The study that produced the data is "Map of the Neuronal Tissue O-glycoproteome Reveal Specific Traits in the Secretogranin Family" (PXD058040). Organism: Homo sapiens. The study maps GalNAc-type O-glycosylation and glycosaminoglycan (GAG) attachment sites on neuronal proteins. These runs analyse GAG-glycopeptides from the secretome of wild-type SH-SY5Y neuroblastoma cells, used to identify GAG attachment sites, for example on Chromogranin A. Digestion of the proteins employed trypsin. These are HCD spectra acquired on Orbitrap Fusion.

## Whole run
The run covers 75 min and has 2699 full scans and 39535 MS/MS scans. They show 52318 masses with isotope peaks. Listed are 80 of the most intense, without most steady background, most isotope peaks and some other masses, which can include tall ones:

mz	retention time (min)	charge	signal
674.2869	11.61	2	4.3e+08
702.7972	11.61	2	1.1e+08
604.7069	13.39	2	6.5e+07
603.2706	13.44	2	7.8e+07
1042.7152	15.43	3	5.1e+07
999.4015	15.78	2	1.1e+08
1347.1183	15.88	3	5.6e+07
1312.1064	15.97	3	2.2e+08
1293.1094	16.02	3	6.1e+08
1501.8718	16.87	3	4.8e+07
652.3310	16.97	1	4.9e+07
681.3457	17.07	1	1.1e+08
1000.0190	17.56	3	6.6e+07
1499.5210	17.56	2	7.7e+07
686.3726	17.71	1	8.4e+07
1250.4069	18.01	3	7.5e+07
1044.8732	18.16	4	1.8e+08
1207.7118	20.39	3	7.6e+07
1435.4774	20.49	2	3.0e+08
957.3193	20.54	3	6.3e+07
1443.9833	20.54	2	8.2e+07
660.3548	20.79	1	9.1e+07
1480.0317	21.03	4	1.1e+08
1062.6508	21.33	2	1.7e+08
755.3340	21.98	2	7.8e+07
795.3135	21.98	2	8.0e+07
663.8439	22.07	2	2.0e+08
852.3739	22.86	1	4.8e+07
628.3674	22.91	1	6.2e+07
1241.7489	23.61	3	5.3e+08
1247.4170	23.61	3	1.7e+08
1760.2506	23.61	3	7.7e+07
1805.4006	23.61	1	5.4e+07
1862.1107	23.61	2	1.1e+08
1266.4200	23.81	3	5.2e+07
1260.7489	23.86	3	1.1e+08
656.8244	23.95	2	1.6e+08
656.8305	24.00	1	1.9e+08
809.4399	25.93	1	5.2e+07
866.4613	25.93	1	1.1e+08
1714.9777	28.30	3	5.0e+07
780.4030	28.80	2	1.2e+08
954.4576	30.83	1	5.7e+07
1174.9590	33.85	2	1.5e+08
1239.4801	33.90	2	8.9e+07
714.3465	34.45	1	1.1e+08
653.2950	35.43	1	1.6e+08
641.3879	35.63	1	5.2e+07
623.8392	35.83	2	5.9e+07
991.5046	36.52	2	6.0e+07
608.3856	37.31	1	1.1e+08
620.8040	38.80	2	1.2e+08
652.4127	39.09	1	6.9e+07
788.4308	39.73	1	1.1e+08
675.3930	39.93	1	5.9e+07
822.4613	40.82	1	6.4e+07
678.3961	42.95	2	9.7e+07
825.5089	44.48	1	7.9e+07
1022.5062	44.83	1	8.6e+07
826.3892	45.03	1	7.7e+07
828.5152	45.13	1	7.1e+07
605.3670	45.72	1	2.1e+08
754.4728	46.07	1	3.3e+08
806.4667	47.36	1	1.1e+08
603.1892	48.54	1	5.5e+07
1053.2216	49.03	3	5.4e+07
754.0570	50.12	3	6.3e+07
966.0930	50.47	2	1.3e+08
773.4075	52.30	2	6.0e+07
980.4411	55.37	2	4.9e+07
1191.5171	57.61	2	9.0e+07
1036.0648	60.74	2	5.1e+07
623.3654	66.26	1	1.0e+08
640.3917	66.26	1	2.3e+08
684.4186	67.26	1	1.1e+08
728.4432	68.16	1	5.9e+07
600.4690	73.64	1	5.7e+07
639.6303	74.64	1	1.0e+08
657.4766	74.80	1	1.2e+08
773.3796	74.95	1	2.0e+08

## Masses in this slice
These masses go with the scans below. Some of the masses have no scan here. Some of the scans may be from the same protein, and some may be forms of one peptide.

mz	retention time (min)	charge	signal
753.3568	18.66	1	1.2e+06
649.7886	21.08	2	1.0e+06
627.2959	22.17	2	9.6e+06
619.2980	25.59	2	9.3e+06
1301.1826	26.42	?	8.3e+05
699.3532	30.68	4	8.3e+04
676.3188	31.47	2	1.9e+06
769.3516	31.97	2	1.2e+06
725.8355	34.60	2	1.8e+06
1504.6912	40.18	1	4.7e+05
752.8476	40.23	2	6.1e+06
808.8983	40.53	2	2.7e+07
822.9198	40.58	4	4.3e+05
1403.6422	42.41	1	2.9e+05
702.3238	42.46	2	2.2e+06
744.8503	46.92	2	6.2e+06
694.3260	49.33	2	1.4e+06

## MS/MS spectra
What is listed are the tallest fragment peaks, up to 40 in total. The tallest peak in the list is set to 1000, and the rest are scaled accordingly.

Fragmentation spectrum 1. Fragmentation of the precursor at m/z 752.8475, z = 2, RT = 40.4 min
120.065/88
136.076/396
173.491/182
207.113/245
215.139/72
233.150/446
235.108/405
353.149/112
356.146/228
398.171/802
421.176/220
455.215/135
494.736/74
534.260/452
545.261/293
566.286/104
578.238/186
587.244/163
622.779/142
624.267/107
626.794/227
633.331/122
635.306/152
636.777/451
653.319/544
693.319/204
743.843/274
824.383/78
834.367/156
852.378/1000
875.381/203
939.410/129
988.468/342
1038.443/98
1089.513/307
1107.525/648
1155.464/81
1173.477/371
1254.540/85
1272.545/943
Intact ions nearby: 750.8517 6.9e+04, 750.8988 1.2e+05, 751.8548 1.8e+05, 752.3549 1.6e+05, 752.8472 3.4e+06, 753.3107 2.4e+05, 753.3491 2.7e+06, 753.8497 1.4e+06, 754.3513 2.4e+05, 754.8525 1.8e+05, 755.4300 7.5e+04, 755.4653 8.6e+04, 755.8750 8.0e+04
Putative IDs:
1) SFYPEEVSSM(+15.99)VLT [secure, 99%]
Source protein: Heat shock cognate 71 kDa protein (HSPA8, P11142)
Ion assignments:
120.065/88 (y1)
136.076/396 (immonium Y)
173.491/182 (unknown)
207.113/245 (a2)
215.139/72 (y2-H2O)
233.150/446 (y2)
235.108/405 (b2)
353.149/112 (unknown)
356.146/228 (int(PEE))
398.171/802 (b3)
421.176/220 (int(VSSM(+15.99)))
455.215/135 (int(PEEV))
494.736/74 (unknown)
534.260/452 (unknown)
545.261/293 (unknown)
566.286/104 (y5)
578.238/186 (unknown)
587.244/163 (unknown)
622.779/142 (unknown)
624.267/107 (b5)
626.794/227 (unknown)
633.331/122 (unknown)
635.306/152 (y6-H2O)
636.777/451 (unknown)
653.319/544 (y6)
693.319/204 (unknown)
743.843/274 (precursor-H2O++)
824.383/78 (a7)
834.367/156 (b7-H2O)
852.378/1000 (b7)
875.381/203 (unknown)
939.410/129 (b8)
988.468/342 (unknown)
1038.443/98 (unknown)
1089.513/307 (y10-H2O)
1107.525/648 (y10)
1155.464/81 (b10-H2O)
1173.477/371 (b10)
1254.540/85 (b11-H2O)
1272.545/943 (b11)

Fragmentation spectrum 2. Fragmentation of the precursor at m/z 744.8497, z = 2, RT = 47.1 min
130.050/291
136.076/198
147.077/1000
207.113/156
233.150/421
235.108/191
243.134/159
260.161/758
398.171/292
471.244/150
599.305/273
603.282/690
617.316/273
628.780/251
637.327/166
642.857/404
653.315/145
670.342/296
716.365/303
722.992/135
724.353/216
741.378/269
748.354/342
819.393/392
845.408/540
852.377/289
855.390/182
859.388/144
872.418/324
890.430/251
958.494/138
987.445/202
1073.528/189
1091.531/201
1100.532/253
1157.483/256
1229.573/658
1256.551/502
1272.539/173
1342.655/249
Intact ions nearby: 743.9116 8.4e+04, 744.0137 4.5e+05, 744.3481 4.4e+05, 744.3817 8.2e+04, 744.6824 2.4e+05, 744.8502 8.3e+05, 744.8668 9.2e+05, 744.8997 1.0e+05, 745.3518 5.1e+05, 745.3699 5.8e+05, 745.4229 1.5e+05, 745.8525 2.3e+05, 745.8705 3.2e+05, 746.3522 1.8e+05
Compared with scan 1, the neutral mass is about 16.00 Da lighter. Recurring here: scan 1's b2, b3, b7 and y2. Shifted by that mass: that scan's b10 to 1157.483, b11 to 1256.551, y6 to 637.327, y10 to 1091.531.
Putative IDs:
1) SFYPEEVSSMVLT [favoured, 80%]
Source protein: Heat shock cognate 71 kDa protein (HSPA8, P11142), if the peptide is right
Ion assignments:
130.050/291 (unknown)
136.076/198 (immonium Y)
147.077/1000 (unknown)
207.113/156 (a2)
233.150/421 (y2)
235.108/191 (b2)
243.134/159 (unknown)
260.161/758 (unknown)
398.171/292 (b3)
471.244/150 (unknown)
599.305/273 (unknown)
603.282/690 (unknown)
617.316/273 (unknown)
628.780/251 (unknown)
637.327/166 (y6)
642.857/404 (unknown)
653.315/145 (unknown)
670.342/296 (unknown)
716.365/303 (unknown)
722.992/135 (unknown)
724.353/216 (unknown)
741.378/269 (unknown)
748.354/342 (unknown)
819.393/392 (unknown)
845.408/540 (unknown)
852.377/289 (b7)
855.390/182 (unknown)
859.388/144 (unknown)
872.418/324 (unknown)
890.430/251 (unknown)
958.494/138 (unknown)
987.445/202 (unknown)
1073.528/189 (y10-H2O)
1091.531/201 (y10)
1100.532/253 (unknown)
1157.483/256 (b10)
1229.573/658 (unknown)
1256.551/502 (b11)
1272.539/173 (unknown)
1342.655/249 (unknown)

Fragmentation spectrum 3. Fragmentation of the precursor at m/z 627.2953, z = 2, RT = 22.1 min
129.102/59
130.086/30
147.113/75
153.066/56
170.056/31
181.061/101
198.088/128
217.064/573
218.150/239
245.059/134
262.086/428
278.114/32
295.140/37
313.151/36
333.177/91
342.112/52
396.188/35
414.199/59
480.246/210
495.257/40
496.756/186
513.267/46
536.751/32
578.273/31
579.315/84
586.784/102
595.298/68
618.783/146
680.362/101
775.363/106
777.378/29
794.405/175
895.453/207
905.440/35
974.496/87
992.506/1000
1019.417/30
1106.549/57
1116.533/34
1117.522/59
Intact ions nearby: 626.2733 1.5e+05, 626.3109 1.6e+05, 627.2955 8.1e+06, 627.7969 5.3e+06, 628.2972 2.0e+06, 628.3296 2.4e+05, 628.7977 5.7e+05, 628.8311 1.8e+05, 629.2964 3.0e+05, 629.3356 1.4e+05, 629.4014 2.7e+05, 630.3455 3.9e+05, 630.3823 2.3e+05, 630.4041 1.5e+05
Putative IDs:
1) M(+15.99)NPTNTVFDAK [secure, 99%]
Source protein: Heat shock cognate 71 kDa protein (HSPA8, P11142)
Ion assignments:
129.102/59 (y1-H2O)
130.086/30 (y1-NH3)
147.113/75 (y1)
153.066/56 (unknown)
170.056/31 (unknown)
181.061/101 (unknown)
198.088/128 (b2-CH4SO)
217.064/573 (unknown)
218.150/239 (y2)
245.059/134 (b2-NH3)
262.086/428 (b2)
278.114/32 (unknown)
295.140/37 (b3-CH4SO)
313.151/36 (int(NPT))
333.177/91 (y3)
342.112/52 (b3-NH3)
396.188/35 (b4-CH4SO)
414.199/59 (int(PTNT))
480.246/210 (y4)
495.257/40 (unknown)
496.756/186 (y9++)
513.267/46 (int(PTNTV))
536.751/32 (unknown)
578.273/31 (unknown)
579.315/84 (y5)
586.784/102 (unknown)
595.298/68 (precursor-CH4SO++)
618.783/146 (precursor-NH3++)
680.362/101 (y6)
775.363/106 (unknown)
777.378/29 (y7-NH3)
794.405/175 (y7)
895.453/207 (y8)
905.440/35 (unknown)
974.496/87 (y9-H2O)
992.506/1000 (y9)
1019.417/30 (b9-NH3)
1106.549/57 (y10)
1116.533/34 (unknown)
1117.522/59 (unknown)

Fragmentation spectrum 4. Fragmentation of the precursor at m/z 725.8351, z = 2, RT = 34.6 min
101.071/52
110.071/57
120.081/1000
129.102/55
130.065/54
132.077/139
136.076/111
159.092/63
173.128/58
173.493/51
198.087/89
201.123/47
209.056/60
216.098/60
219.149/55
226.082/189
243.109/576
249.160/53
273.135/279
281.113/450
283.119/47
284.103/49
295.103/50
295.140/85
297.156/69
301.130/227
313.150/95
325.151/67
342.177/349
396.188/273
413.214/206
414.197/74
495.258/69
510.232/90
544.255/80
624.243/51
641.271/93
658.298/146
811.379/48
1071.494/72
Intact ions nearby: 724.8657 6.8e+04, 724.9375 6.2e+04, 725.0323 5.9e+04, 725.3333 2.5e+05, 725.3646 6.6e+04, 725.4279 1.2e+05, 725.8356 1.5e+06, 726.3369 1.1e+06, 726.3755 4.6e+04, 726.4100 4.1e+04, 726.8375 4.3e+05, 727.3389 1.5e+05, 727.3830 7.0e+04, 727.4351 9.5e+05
Putative IDs:
1) NQVAMNPTNTVFD [secure, 99%]
Source protein: Heat shock cognate 71 kDa protein (HSPA8, P11142)
Ion assignments:
101.071/52 (immonium Q)
110.071/57 (unknown)
120.081/1000 (immonium F)
129.102/55 (unknown)
130.065/54 (unknown)
132.077/139 (unknown)
136.076/111 (unknown)
159.092/63 (unknown)
173.128/58 (int(TV-CO))
173.493/51 (unknown)
198.087/89 (int(TN-H2O))
201.123/47 (int(TV))
209.056/60 (unknown)
216.098/60 (int(TN))
219.149/55 (unknown)
226.082/189 (b2-NH3)
243.109/576 (b2)
249.160/53 (unknown)
273.135/279 (unknown)
281.113/450 (y2)
283.119/47 (unknown)
284.103/49 (unknown)
295.103/50 (unknown)
295.140/85 (int(NPT-H2O))
297.156/69 (unknown)
301.130/227 (unknown)
313.150/95 (int(NPT))
325.151/67 (b3-NH3)
342.177/349 (b3)
396.188/273 (b4-NH3)
413.214/206 (b4)
414.197/74 (int(PTNT))
495.258/69 (unknown)
510.232/90 (unknown)
544.255/80 (b5)
624.243/51 (unknown)
641.271/93 (b6-NH3)
658.298/146 (b6)
811.379/48 (unknown)
1071.494/72 (b10)

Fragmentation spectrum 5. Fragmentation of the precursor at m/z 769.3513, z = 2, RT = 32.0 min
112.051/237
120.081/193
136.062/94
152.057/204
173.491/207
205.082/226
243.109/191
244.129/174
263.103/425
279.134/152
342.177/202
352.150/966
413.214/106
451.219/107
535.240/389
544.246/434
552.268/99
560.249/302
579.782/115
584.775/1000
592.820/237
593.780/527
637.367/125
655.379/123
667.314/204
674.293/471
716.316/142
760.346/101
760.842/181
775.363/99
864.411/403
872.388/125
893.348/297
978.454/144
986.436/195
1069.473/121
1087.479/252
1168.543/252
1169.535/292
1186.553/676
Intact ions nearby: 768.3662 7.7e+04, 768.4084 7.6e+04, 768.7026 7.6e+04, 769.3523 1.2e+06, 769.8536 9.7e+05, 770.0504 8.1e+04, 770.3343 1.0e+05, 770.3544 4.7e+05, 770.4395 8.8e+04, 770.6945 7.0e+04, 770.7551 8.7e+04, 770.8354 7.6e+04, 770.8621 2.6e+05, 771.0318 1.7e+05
Compared with scan 4, the neutral mass is about 87.03 Da heavier. Shared peaks include that scan's b2, b3 and b4.
Putative IDs:
1) NQVAM(+15.99)NPTNTVFDA [secure, 99%]
Source protein: Heat shock cognate 71 kDa protein (HSPA8, P11142)
Ion assignments:
112.051/237 (unknown)
120.081/193 (immonium F)
136.062/94 (unknown)
152.057/204 (unknown)
173.491/207 (unknown)
205.082/226 (y2)
243.109/191 (b2)
244.129/174 (unknown)
263.103/425 (int(FD))
279.134/152 (unknown)
342.177/202 (b3)
352.150/966 (y3)
413.214/106 (b4)
451.219/107 (y4)
535.240/389 (unknown)
544.246/434 (unknown)
552.268/99 (y5)
560.249/302 (b5)
579.782/115 (unknown)
584.775/1000 (unknown)
592.820/237 (unknown)
593.780/527 (unknown)
637.367/125 (unknown)
655.379/123 (unknown)
667.314/204 (unknown)
674.293/471 (b6)
716.316/142 (unknown)
760.346/101 (precursor-H2O++)
760.842/181 (precursor-NH3++)
775.363/99 (unknown)
864.411/403 (y8)
872.388/125 (b8)
893.348/297 (unknown)
978.454/144 (y9)
986.436/195 (b9)
1069.473/121 (b10-H2O)
1087.479/252 (b10)
1168.543/252 (b11-H2O)
1169.535/292 (b11-NH3)
1186.553/676 (b11)

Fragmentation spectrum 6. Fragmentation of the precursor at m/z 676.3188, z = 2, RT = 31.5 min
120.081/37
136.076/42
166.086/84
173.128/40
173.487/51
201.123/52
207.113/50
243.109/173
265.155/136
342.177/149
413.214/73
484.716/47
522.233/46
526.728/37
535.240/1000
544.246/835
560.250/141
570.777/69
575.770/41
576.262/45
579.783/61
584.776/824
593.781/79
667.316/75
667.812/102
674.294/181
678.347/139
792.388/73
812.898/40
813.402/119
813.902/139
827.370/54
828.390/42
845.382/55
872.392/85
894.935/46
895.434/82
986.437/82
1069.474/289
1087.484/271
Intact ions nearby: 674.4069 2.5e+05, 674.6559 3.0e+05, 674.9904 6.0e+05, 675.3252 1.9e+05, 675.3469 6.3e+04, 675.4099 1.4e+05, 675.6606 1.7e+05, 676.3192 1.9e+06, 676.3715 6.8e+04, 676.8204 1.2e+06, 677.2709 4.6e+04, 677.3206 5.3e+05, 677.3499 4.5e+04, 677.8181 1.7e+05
Compared with scan 5, this peptide measures about 186.07 Da lighter. Shared peaks include that scan's b2, b3, b4, b5, b6, b8, b9 and b10. Shifted by that mass: scan 5's y3 to 166.086 (y1 here), y4 to 265.155 (y2 here), y8 to 678.347 (y6 here), y9 to 792.388 (y7 here).
Putative IDs:
1) NQVAM(+15.99)NPTNTVF [secure, 99%]
Source protein: Heat shock cognate 71 kDa protein (HSPA8, P11142)
Ion assignments:
120.081/37 (immonium F)
136.076/42 (unknown)
166.086/84 (y1)
173.128/40 (unknown)
173.487/51 (unknown)
201.123/52 (unknown)
207.113/50 (unknown)
243.109/173 (b2)
265.155/136 (y2)
342.177/149 (b3)
413.214/73 (b4)
484.716/47 (unknown)
522.233/46 (unknown)
526.728/37 (unknown)
535.240/1000 (unknown)
544.246/835 (unknown)
560.250/141 (b5)
570.777/69 (unknown)
575.770/41 (unknown)
576.262/45 (unknown)
579.783/61 (unknown)
584.776/824 (unknown)
593.781/79 (unknown)
667.316/75 (precursor-H2O++)
667.812/102 (precursor-NH3++)
674.294/181 (b6)
678.347/139 (y6)
792.388/73 (y7)
812.898/40 (unknown)
813.402/119 (unknown)
813.902/139 (unknown)
827.370/54 (unknown)
828.390/42 (unknown)
845.382/55 (unknown)
872.392/85 (b8)
894.935/46 (unknown)
895.434/82 (unknown)
986.437/82 (b9)
1069.474/289 (b10-H2O)
1087.484/271 (b10)

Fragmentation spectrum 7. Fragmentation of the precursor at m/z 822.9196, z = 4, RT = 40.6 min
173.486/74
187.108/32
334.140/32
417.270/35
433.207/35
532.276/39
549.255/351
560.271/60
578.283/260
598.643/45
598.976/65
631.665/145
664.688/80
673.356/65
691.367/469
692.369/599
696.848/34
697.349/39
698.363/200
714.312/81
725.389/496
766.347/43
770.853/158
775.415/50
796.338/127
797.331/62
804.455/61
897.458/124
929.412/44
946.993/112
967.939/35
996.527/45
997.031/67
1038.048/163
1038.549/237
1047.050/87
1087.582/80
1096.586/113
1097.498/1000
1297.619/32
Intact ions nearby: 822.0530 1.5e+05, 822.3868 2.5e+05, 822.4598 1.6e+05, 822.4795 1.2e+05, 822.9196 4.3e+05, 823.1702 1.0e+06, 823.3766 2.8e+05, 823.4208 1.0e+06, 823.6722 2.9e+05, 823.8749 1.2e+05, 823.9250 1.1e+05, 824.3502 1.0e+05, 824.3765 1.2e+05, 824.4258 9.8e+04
Putative IDs:
1) M(+15.99)K(+57.02)EIAEAYLGKTVTNAVVTVPAYFNDSQR [outside chance, 10%]
2) M(+15.99)KEIAEAYLGK(+57.02)TVTNAVVTVPAYFNDSQR [outside chance, 10%]
3) (+57.02)-M(+15.99)KEIAEAYLGKTVTNAVVTVPAYFNDSQR [outside chance, 10%]
Source protein: Heat shock cognate 71 kDa protein (HSPA8, P11142), if the peptide is right
Ion assignments (first sequence):
173.486/74 (unknown)
187.108/32 (unknown)
334.140/32 (unknown)
417.270/35 (unknown)
433.207/35 (unknown)
532.276/39 (unknown)
549.255/351 (y9++)
560.271/60 (unknown)
578.283/260 (unknown)
598.643/45 (b16+++)
598.976/65 (b16+++ M+1)
631.665/145 (b17+++)
664.688/80 (b18+++)
673.356/65 (unknown)
691.367/469 (unknown)
692.369/599 (unknown)
696.848/34 (unknown)
697.349/39 (unknown)
698.363/200 (b19+++)
714.312/81 (unknown)
725.389/496 (unknown)
766.347/43 (y6)
770.853/158 (unknown)
775.415/50 (unknown)
796.338/127 (unknown)
797.331/62 (unknown)
804.455/61 (unknown)
897.458/124 (b16++)
929.412/44 (y7)
946.993/112 (b17++)
967.939/35 (unknown)
996.527/45 (b18++)
997.031/67 (b18++ M+1)
1038.048/163 (b19-H2O++)
1038.549/237 (b19-H2O++ M+1)
1047.050/87 (b19++)
1087.582/80 (b20-H2O++)
1096.586/113 (b20++)
1097.498/1000 (y9)
1297.619/32 (y11)

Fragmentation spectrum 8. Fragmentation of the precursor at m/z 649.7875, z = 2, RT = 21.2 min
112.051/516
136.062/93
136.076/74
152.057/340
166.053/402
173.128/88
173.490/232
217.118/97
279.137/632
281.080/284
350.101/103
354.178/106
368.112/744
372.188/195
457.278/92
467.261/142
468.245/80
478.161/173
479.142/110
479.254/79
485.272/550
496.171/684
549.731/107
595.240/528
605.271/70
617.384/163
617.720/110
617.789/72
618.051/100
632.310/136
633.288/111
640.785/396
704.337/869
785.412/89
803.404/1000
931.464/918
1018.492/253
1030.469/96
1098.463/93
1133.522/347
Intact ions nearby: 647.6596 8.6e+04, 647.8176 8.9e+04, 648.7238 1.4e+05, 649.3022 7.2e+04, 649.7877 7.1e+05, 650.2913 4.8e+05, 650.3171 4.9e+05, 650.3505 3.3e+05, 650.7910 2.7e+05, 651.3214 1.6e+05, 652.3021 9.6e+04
Putative IDs:
1) RFDDAVVQSDM(+15.99) [secure, 99%]
Source protein: Heat shock cognate 71 kDa protein (HSPA8, P11142)
Ion assignments:
112.051/516 (unknown)
136.062/93 (unknown)
136.076/74 (unknown)
152.057/340 (unknown)
166.053/402 (y1)
173.128/88 (unknown)
173.490/232 (unknown)
217.118/97 (unknown)
279.137/632 (unknown)
281.080/284 (y2)
350.101/103 (y3-H2O)
354.178/106 (unknown)
368.112/744 (y3)
372.188/195 (unknown)
457.278/92 (unknown)
467.261/142 (unknown)
468.245/80 (unknown)
478.161/173 (y4-H2O)
479.142/110 (y4-NH3)
479.254/79 (unknown)
485.272/550 (unknown)
496.171/684 (y4)
549.731/107 (unknown)
595.240/528 (y5)
605.271/70 (b5)
617.384/163 (unknown)
617.720/110 (unknown)
617.789/72 (precursor-CH4SO++)
618.051/100 (unknown)
632.310/136 (unknown)
633.288/111 (unknown)
640.785/396 (precursor-H2O++)
704.337/869 (b6)
785.412/89 (unknown)
803.404/1000 (b7)
931.464/918 (b8)
1018.492/253 (b9)
1030.469/96 (unknown)
1098.463/93 (unknown)
1133.522/347 (b10)

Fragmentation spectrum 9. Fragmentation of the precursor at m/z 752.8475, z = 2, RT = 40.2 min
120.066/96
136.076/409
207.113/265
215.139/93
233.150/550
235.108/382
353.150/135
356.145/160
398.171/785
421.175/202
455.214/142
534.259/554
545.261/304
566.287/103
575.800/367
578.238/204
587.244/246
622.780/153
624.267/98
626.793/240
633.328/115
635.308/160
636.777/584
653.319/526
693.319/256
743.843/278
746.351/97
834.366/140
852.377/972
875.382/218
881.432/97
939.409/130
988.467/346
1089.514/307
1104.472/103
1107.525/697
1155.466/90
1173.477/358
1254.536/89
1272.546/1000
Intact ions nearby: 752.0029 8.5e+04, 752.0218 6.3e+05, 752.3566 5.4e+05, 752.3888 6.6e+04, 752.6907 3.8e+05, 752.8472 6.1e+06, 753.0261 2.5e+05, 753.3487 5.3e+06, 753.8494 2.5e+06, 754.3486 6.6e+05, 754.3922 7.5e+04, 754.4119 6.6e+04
Same precursor as scan 1 and at about the same time. Shared peaks include scan 1's b8, b10, b11, y1, y2, y5, y6 and y10.
Putative IDs:
1) SFYPEEVSSM(+15.99)VLT [secure, 99%]
Source protein: Heat shock cognate 71 kDa protein (HSPA8, P11142)
Ion assignments:
120.066/96 (y1)
136.076/409 (immonium Y)
207.113/265 (a2)
215.139/93 (y2-H2O)
233.150/550 (y2)
235.108/382 (b2)
353.150/135 (unknown)
356.145/160 (int(PEE))
398.171/785 (b3)
421.175/202 (int(VSSM(+15.99)))
455.214/142 (int(PEEV))
534.259/554 (unknown)
545.261/304 (unknown)
566.287/103 (y5)
575.800/367 (unknown)
578.238/204 (unknown)
587.244/246 (unknown)
622.780/153 (unknown)
624.267/98 (b5)
626.793/240 (unknown)
633.328/115 (unknown)
635.308/160 (y6-H2O)
636.777/584 (unknown)
653.319/526 (y6)
693.319/256 (unknown)
743.843/278 (precursor-H2O++)
746.351/97 (unknown)
834.366/140 (b7-H2O)
852.377/972 (b7)
875.382/218 (unknown)
881.432/97 (y8)
939.409/130 (b8)
988.467/346 (unknown)
1089.514/307 (y10-H2O)
1104.472/103 (unknown)
1107.525/697 (y10)
1155.466/90 (b10-H2O)
1173.477/358 (b10)
1254.536/89 (b11-H2O)
1272.546/1000 (b11)

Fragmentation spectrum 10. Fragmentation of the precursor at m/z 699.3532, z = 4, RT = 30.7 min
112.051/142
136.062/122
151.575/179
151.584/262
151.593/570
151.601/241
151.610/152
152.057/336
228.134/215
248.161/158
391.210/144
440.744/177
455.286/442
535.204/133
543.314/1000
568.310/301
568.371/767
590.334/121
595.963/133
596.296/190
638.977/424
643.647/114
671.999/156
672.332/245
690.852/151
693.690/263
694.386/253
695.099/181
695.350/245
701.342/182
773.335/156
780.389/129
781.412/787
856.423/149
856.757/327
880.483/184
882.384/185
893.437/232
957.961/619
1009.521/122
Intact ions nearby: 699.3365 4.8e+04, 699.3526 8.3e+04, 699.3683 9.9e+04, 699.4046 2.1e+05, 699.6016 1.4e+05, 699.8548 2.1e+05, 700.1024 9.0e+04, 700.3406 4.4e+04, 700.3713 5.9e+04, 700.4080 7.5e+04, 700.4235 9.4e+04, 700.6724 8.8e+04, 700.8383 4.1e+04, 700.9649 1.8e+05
Putative IDs:
1) VQVEYKGETKSFYPEEVSSM(+15.99)VLTK [probable, 90%]
Source protein: Heat shock cognate 71 kDa protein (HSPA8, P11142)
Ion assignments:
112.051/142 (unknown)
136.062/122 (unknown)
151.575/179 (unknown)
151.584/262 (unknown)
151.593/570 (unknown)
151.601/241 (unknown)
151.610/152 (unknown)
152.057/336 (unknown)
228.134/215 (b2)
248.161/158 (y2)
391.210/144 (y7++)
440.744/177 (y8++)
455.286/442 (unknown)
535.204/133 (unknown)
543.314/1000 (unknown)
568.310/301 (unknown)
568.371/767 (unknown)
590.334/121 (unknown)
595.963/133 (b15+++)
596.296/190 (b15+++ M+1)
638.977/424 (b16+++)
643.647/114 (unknown)
671.999/156 (b17+++)
672.332/245 (b17+++ M+1)
690.852/151 (unknown)
693.690/263 (unknown)
694.386/253 (y6)
695.099/181 (precursor-NH3++++)
695.350/245 (precursor-NH3++++ M+1)
701.342/182 (unknown)
773.335/156 (unknown)
780.389/129 (b13++)
781.412/787 (y7)
856.423/149 (y22+++)
856.757/327 (y22+++ M+1)
880.483/184 (y8)
882.384/185 (unknown)
893.437/232 (b15++)
957.961/619 (b16++)
1009.521/122 (y9)

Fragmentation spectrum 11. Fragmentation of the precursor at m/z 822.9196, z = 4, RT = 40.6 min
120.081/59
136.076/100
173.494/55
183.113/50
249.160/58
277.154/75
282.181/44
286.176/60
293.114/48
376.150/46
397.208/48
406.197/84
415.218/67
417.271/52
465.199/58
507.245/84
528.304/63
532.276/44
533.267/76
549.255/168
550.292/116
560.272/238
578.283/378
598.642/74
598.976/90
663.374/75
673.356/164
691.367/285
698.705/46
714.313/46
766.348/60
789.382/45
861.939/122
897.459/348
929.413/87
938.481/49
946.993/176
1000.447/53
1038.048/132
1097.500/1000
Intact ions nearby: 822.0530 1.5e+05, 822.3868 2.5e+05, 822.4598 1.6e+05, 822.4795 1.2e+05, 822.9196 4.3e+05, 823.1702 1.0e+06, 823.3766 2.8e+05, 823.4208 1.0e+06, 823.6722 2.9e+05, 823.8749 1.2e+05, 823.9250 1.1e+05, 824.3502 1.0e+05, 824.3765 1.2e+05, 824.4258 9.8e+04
Putative IDs:
1) M(+15.99)KEIAEAYLGK(+57.02)TVTNAVVTVPAYFNDSQR [outside chance, 35%]
Source protein: Heat shock cognate 71 kDa protein (HSPA8, P11142), if the peptide is right
Ion assignments:
120.081/59 (immonium F)
136.076/100 (immonium Y)
173.494/55 (unknown)
183.113/50 (unknown)
249.160/58 (int(YL-CO))
277.154/75 (int(YL))
282.181/44 (unknown)
286.176/60 (unknown)
293.114/48 (unknown)
376.150/46 (unknown)
397.208/48 (unknown)
406.197/84 (unknown)
415.218/67 (unknown)
417.271/52 (unknown)
465.199/58 (unknown)
507.245/84 (unknown)
528.304/63 (unknown)
532.276/44 (unknown)
533.267/76 (b9++)
549.255/168 (y9++)
550.292/116 (unknown)
560.272/238 (unknown)
578.283/378 (unknown)
598.642/74 (b16+++)
598.976/90 (b16+++ M+1)
663.374/75 (unknown)
673.356/164 (unknown)
691.367/285 (unknown)
698.705/46 (unknown)
714.313/46 (unknown)
766.348/60 (y6)
789.382/45 (b7)
861.939/122 (b15++)
897.459/348 (b16++)
929.413/87 (y7)
938.481/49 (b17-NH3++)
946.993/176 (b17++)
1000.447/53 (y8)
1038.048/132 (b19-H2O++)
1097.500/1000 (y9)

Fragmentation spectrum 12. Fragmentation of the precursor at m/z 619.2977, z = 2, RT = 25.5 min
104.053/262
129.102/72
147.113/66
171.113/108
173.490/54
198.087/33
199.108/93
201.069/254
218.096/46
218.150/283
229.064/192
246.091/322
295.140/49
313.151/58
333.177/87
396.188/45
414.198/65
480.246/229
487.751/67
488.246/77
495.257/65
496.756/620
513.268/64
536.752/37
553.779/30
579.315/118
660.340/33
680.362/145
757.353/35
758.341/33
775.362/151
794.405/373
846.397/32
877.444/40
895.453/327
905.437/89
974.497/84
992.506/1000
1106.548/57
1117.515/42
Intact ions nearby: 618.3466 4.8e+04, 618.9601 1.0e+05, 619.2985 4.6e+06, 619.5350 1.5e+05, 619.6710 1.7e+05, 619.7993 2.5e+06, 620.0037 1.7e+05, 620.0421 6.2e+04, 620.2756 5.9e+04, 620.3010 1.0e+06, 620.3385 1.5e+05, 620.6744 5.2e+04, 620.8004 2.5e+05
Against scan 3, this peptide measures about 16.00 Da lighter. The peaks in common include that scan's y4, y5, y6, y7, y8, y9, y9++ and y10. Shifted by that mass: scan 3's b2 to 246.091.
Putative IDs:
1) MNPTNTVFDAK [secure, 99%]
Source protein: Heat shock cognate 71 kDa protein (HSPA8, P11142)
Ion assignments:
104.053/262 (immonium M)
129.102/72 (y1-H2O)
147.113/66 (y1)
171.113/108 (int(PT-CO))
173.490/54 (unknown)
198.087/33 (unknown)
199.108/93 (int(PT))
201.069/254 (unknown)
218.096/46 (a2)
218.150/283 (y2)
229.064/192 (b2-NH3)
246.091/322 (b2)
295.140/49 (int(NPT-H2O))
313.151/58 (int(NPT))
333.177/87 (y3)
396.188/45 (unknown)
414.198/65 (int(PTNT))
480.246/229 (y4)
487.751/67 (y9-H2O++)
488.246/77 (y9-NH3++)
495.257/65 (unknown)
496.756/620 (y9++)
513.268/64 (int(PTNTV))
536.752/37 (unknown)
553.779/30 (y10++)
579.315/118 (y5)
660.340/33 (int(PTNTVF))
680.362/145 (y6)
757.353/35 (unknown)
758.341/33 (unknown)
775.362/151 (unknown)
794.405/373 (y7)
846.397/32 (unknown)
877.444/40 (y8-H2O)
895.453/327 (y8)
905.437/89 (unknown)
974.497/84 (y9-H2O)
992.506/1000 (y9)
1106.548/57 (y10)
1117.515/42 (unknown)

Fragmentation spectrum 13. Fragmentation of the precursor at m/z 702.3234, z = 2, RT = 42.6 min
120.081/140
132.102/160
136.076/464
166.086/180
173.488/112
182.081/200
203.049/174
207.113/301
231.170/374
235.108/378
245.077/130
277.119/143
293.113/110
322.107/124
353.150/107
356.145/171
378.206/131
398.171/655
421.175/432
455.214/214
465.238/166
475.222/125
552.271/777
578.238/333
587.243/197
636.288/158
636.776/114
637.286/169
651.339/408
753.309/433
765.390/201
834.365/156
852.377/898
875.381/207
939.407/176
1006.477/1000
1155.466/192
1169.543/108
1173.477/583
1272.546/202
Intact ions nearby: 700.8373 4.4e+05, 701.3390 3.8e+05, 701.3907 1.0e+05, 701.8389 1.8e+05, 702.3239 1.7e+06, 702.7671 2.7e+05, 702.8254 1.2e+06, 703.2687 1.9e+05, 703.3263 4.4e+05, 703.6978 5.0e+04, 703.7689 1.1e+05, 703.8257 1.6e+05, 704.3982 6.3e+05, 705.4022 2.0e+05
Compared with scan 1, this peptide measures about 101.05 Da lighter. Shared peaks include scan 1's b2, b3, b7, b8, b10 and b11. Moved by the same mass: that scan's y2 to 132.102 (y1 here), y5 to 465.238 (y4 here), y6 to 552.271 (y5 here), y10 to 1006.477 (y9 here).
Putative IDs:
1) SFYPEEVSSM(+15.99)VL [secure, 99%]
Source protein: Heat shock cognate 71 kDa protein (HSPA8, P11142)
Ion assignments:
120.081/140 (immonium F)
132.102/160 (y1)
136.076/464 (immonium Y)
166.086/180 (unknown)
173.488/112 (unknown)
182.081/200 (unknown)
203.049/174 (unknown)
207.113/301 (a2)
231.170/374 (y2)
235.108/378 (b2)
245.077/130 (unknown)
277.119/143 (unknown)
293.113/110 (unknown)
322.107/124 (int(SSM(+15.99)))
353.150/107 (unknown)
356.145/171 (int(PEE))
378.206/131 (y3)
398.171/655 (b3)
421.175/432 (int(VSSM(+15.99)))
455.214/214 (int(PEEV))
465.238/166 (y4)
475.222/125 (unknown)
552.271/777 (y5)
578.238/333 (unknown)
587.243/197 (unknown)
636.288/158 (unknown)
636.776/114 (unknown)
637.286/169 (unknown)
651.339/408 (y6)
753.309/433 (b6)
765.390/201 (unknown)
834.365/156 (b7-H2O)
852.377/898 (b7)
875.381/207 (unknown)
939.407/176 (b8)
1006.477/1000 (y9)
1155.466/192 (b10-H2O)
1169.543/108 (y10)
1173.477/583 (b10)
1272.546/202 (b11)

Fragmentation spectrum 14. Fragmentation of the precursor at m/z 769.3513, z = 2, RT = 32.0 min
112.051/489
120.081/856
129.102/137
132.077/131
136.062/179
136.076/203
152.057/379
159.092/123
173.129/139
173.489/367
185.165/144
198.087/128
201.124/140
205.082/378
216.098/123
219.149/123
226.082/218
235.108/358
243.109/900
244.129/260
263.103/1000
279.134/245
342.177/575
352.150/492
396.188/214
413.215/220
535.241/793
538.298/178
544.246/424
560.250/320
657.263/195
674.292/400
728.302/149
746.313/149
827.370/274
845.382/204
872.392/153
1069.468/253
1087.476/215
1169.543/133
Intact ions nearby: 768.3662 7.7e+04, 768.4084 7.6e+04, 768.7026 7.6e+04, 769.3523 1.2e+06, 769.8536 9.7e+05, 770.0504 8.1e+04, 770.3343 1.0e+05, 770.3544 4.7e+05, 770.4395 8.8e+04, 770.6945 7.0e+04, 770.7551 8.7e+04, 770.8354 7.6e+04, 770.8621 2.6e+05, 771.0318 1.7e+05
The same precursor as scan 5 and at about the same time. The peaks in common include scan 5's b3, b4, b5, b6, b8, b10, y2 and y3.
Putative IDs:
1) NQVAM(+15.99)NPTNTVFDA [secure, 99%]
Source protein: Heat shock cognate 71 kDa protein (HSPA8, P11142)
Ion assignments:
112.051/489 (unknown)
120.081/856 (immonium F)
129.102/137 (unknown)
132.077/131 (unknown)
136.062/179 (unknown)
136.076/203 (unknown)
152.057/379 (unknown)
159.092/123 (unknown)
173.129/139 (int(TV-CO))
173.489/367 (unknown)
185.165/144 (unknown)
198.087/128 (int(TN-H2O))
201.124/140 (int(TV))
205.082/378 (y2)
216.098/123 (int(TN))
219.149/123 (unknown)
226.082/218 (b2-NH3)
235.108/358 (int(FD-CO))
243.109/900 (b2)
244.129/260 (unknown)
263.103/1000 (int(FD))
279.134/245 (unknown)
342.177/575 (b3)
352.150/492 (y3)
396.188/214 (b4-NH3)
413.215/220 (b4)
535.241/793 (unknown)
538.298/178 (unknown)
544.246/424 (unknown)
560.250/320 (b5)
657.263/195 (b6-NH3)
674.292/400 (b6)
728.302/149 (unknown)
746.313/149 (unknown)
827.370/274 (unknown)
845.382/204 (unknown)
872.392/153 (b8)
1069.468/253 (b10-H2O)
1087.476/215 (b10)
1169.543/133 (unknown)

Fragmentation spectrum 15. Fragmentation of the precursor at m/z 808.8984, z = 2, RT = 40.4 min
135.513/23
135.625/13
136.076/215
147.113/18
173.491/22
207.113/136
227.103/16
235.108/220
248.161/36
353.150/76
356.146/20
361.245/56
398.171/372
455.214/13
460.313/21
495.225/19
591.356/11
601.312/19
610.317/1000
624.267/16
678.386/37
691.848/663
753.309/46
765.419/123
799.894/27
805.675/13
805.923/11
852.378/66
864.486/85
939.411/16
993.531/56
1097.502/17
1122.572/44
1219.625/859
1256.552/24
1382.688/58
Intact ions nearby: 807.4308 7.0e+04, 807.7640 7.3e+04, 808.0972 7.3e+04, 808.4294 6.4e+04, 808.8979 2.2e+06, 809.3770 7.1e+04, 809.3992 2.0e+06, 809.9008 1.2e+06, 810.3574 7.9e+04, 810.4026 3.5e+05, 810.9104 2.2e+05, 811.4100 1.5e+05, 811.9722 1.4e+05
Compared with scan 1, the neutral mass is about 112.10 Da heavier. The peaks in common include that scan's b2, b3, b5, b7 and b8. Moved by the same mass: that scan's y5 to 678.386 (y6 here), y6 to 765.419 (y7 here), y10 to 1219.625 (y11 here).
Putative IDs:
1) SFYPEEVSSMVLTK [secure, 99%]
Source protein: Heat shock cognate 71 kDa protein (HSPA8, P11142)
Ion assignments:
135.513/23 (unknown)
135.625/13 (unknown)
136.076/215 (immonium Y)
147.113/18 (y1)
173.491/22 (unknown)
207.113/136 (a2)
227.103/16 (int(PE))
235.108/220 (b2)
248.161/36 (y2)
353.150/76 (unknown)
356.146/20 (int(PEE))
361.245/56 (y3)
398.171/372 (b3)
455.214/13 (int(PEEV))
460.313/21 (y4)
495.225/19 (b4)
591.356/11 (y5)
601.312/19 (y11-H2O++)
610.317/1000 (y11++)
624.267/16 (b5)
678.386/37 (y6)
691.848/663 (y12++)
753.309/46 (b6)
765.419/123 (y7)
799.894/27 (precursor-H2O++)
805.675/13 (unknown)
805.923/11 (unknown)
852.378/66 (b7)
864.486/85 (y8)
939.411/16 (b8)
993.531/56 (y9)
1097.502/17 (unknown)
1122.572/44 (y10)
1219.625/859 (y11)
1256.552/24 (b11)
1382.688/58 (y12)

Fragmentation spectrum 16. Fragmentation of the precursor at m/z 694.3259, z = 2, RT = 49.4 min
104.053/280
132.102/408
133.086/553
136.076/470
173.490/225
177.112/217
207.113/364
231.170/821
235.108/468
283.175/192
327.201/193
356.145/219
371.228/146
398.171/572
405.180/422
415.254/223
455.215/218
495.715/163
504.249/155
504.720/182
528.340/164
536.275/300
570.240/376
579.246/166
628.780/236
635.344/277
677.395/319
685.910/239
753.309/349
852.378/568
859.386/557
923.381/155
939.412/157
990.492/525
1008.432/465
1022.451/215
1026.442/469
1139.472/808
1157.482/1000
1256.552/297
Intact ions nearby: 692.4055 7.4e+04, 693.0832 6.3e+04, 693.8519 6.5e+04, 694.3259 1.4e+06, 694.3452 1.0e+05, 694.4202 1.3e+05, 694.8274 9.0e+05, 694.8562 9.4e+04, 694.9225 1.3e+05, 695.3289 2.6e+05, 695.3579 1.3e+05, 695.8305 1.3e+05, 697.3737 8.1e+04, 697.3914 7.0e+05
Relative to scan 13, this peptide measures about 15.99 Da lighter. The peaks in common include scan 13's b2, b3, b6, b7, b8, y1 and y2. Moved by the same mass: scan 13's b10 to 1157.482, b11 to 1256.552, y5 to 536.275, y6 to 635.344.
Putative IDs:
1) SFYPEEVSSMVL [secure, 99%]
Source protein: Heat shock cognate 71 kDa protein (HSPA8, P11142)
Ion assignments:
104.053/280 (immonium M)
132.102/408 (y1)
133.086/553 (unknown)
136.076/470 (immonium Y)
173.490/225 (unknown)
177.112/217 (unknown)
207.113/364 (a2)
231.170/821 (y2)
235.108/468 (b2)
283.175/192 (unknown)
327.201/193 (unknown)
356.145/219 (int(PEE))
371.228/146 (unknown)
398.171/572 (b3)
405.180/422 (int(VSSM))
415.254/223 (unknown)
455.215/218 (int(PEEV))
495.715/163 (unknown)
504.249/155 (unknown)
504.720/182 (unknown)
528.340/164 (unknown)
536.275/300 (y5)
570.240/376 (unknown)
579.246/166 (unknown)
628.780/236 (unknown)
635.344/277 (y6)
677.395/319 (unknown)
685.910/239 (unknown)
753.309/349 (b6)
852.378/568 (b7)
859.386/557 (unknown)
923.381/155 (unknown)
939.412/157 (b8)
990.492/525 (unknown)
1008.432/465 (b9-H2O)
1022.451/215 (unknown)
1026.442/469 (b9)
1139.472/808 (b10-H2O)
1157.482/1000 (b10)
1256.552/297 (b11)

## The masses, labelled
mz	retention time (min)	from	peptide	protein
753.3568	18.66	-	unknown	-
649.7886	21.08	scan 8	RFDDAVVQSDM(+15.99)	HSPA8
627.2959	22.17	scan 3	M(+15.99)NPTNTVFDAK	HSPA8
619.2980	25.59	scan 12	MNPTNTVFDAK	HSPA8
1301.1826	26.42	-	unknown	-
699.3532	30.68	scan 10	VQVEYKGETKSFYPEEVSSM(+15.99)VLTK	HSPA8
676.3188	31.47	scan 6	NQVAM(+15.99)NPTNTVF	HSPA8
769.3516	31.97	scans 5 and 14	NQVAM(+15.99)NPTNTVFDA	HSPA8
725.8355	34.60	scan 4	NQVAMNPTNTVFD	HSPA8
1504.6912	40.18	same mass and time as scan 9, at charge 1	SFYPEEVSSM(+15.99)VLT	HSPA8
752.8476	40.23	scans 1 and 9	SFYPEEVSSM(+15.99)VLT	HSPA8
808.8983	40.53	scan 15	SFYPEEVSSMVLTK	HSPA8
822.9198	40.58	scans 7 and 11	M(+15.99)KEIAEAYLGK(+57.02)TVTNAVVTVPAYFNDSQR (only a guess)	HSPA8, if the peptide is right
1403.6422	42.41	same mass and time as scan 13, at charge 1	SFYPEEVSSM(+15.99)VL	HSPA8
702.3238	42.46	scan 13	SFYPEEVSSM(+15.99)VL	HSPA8
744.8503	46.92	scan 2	SFYPEEVSSMVLT (uncertain)	HSPA8, if the peptide is right
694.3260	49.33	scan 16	SFYPEEVSSMVL	HSPA8

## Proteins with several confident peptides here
- Scans 1, 3, 4, 5, 6, 8, 9, 10, 12, 13, 14, 15 and 16: 9 peptides of Heat shock cognate 71 kDa protein (HSPA8, P11142). These scans cover residues 57-71, 77-87 and 103-126 of its 646 residues. Scans 2, 7 and 11 may belong here too.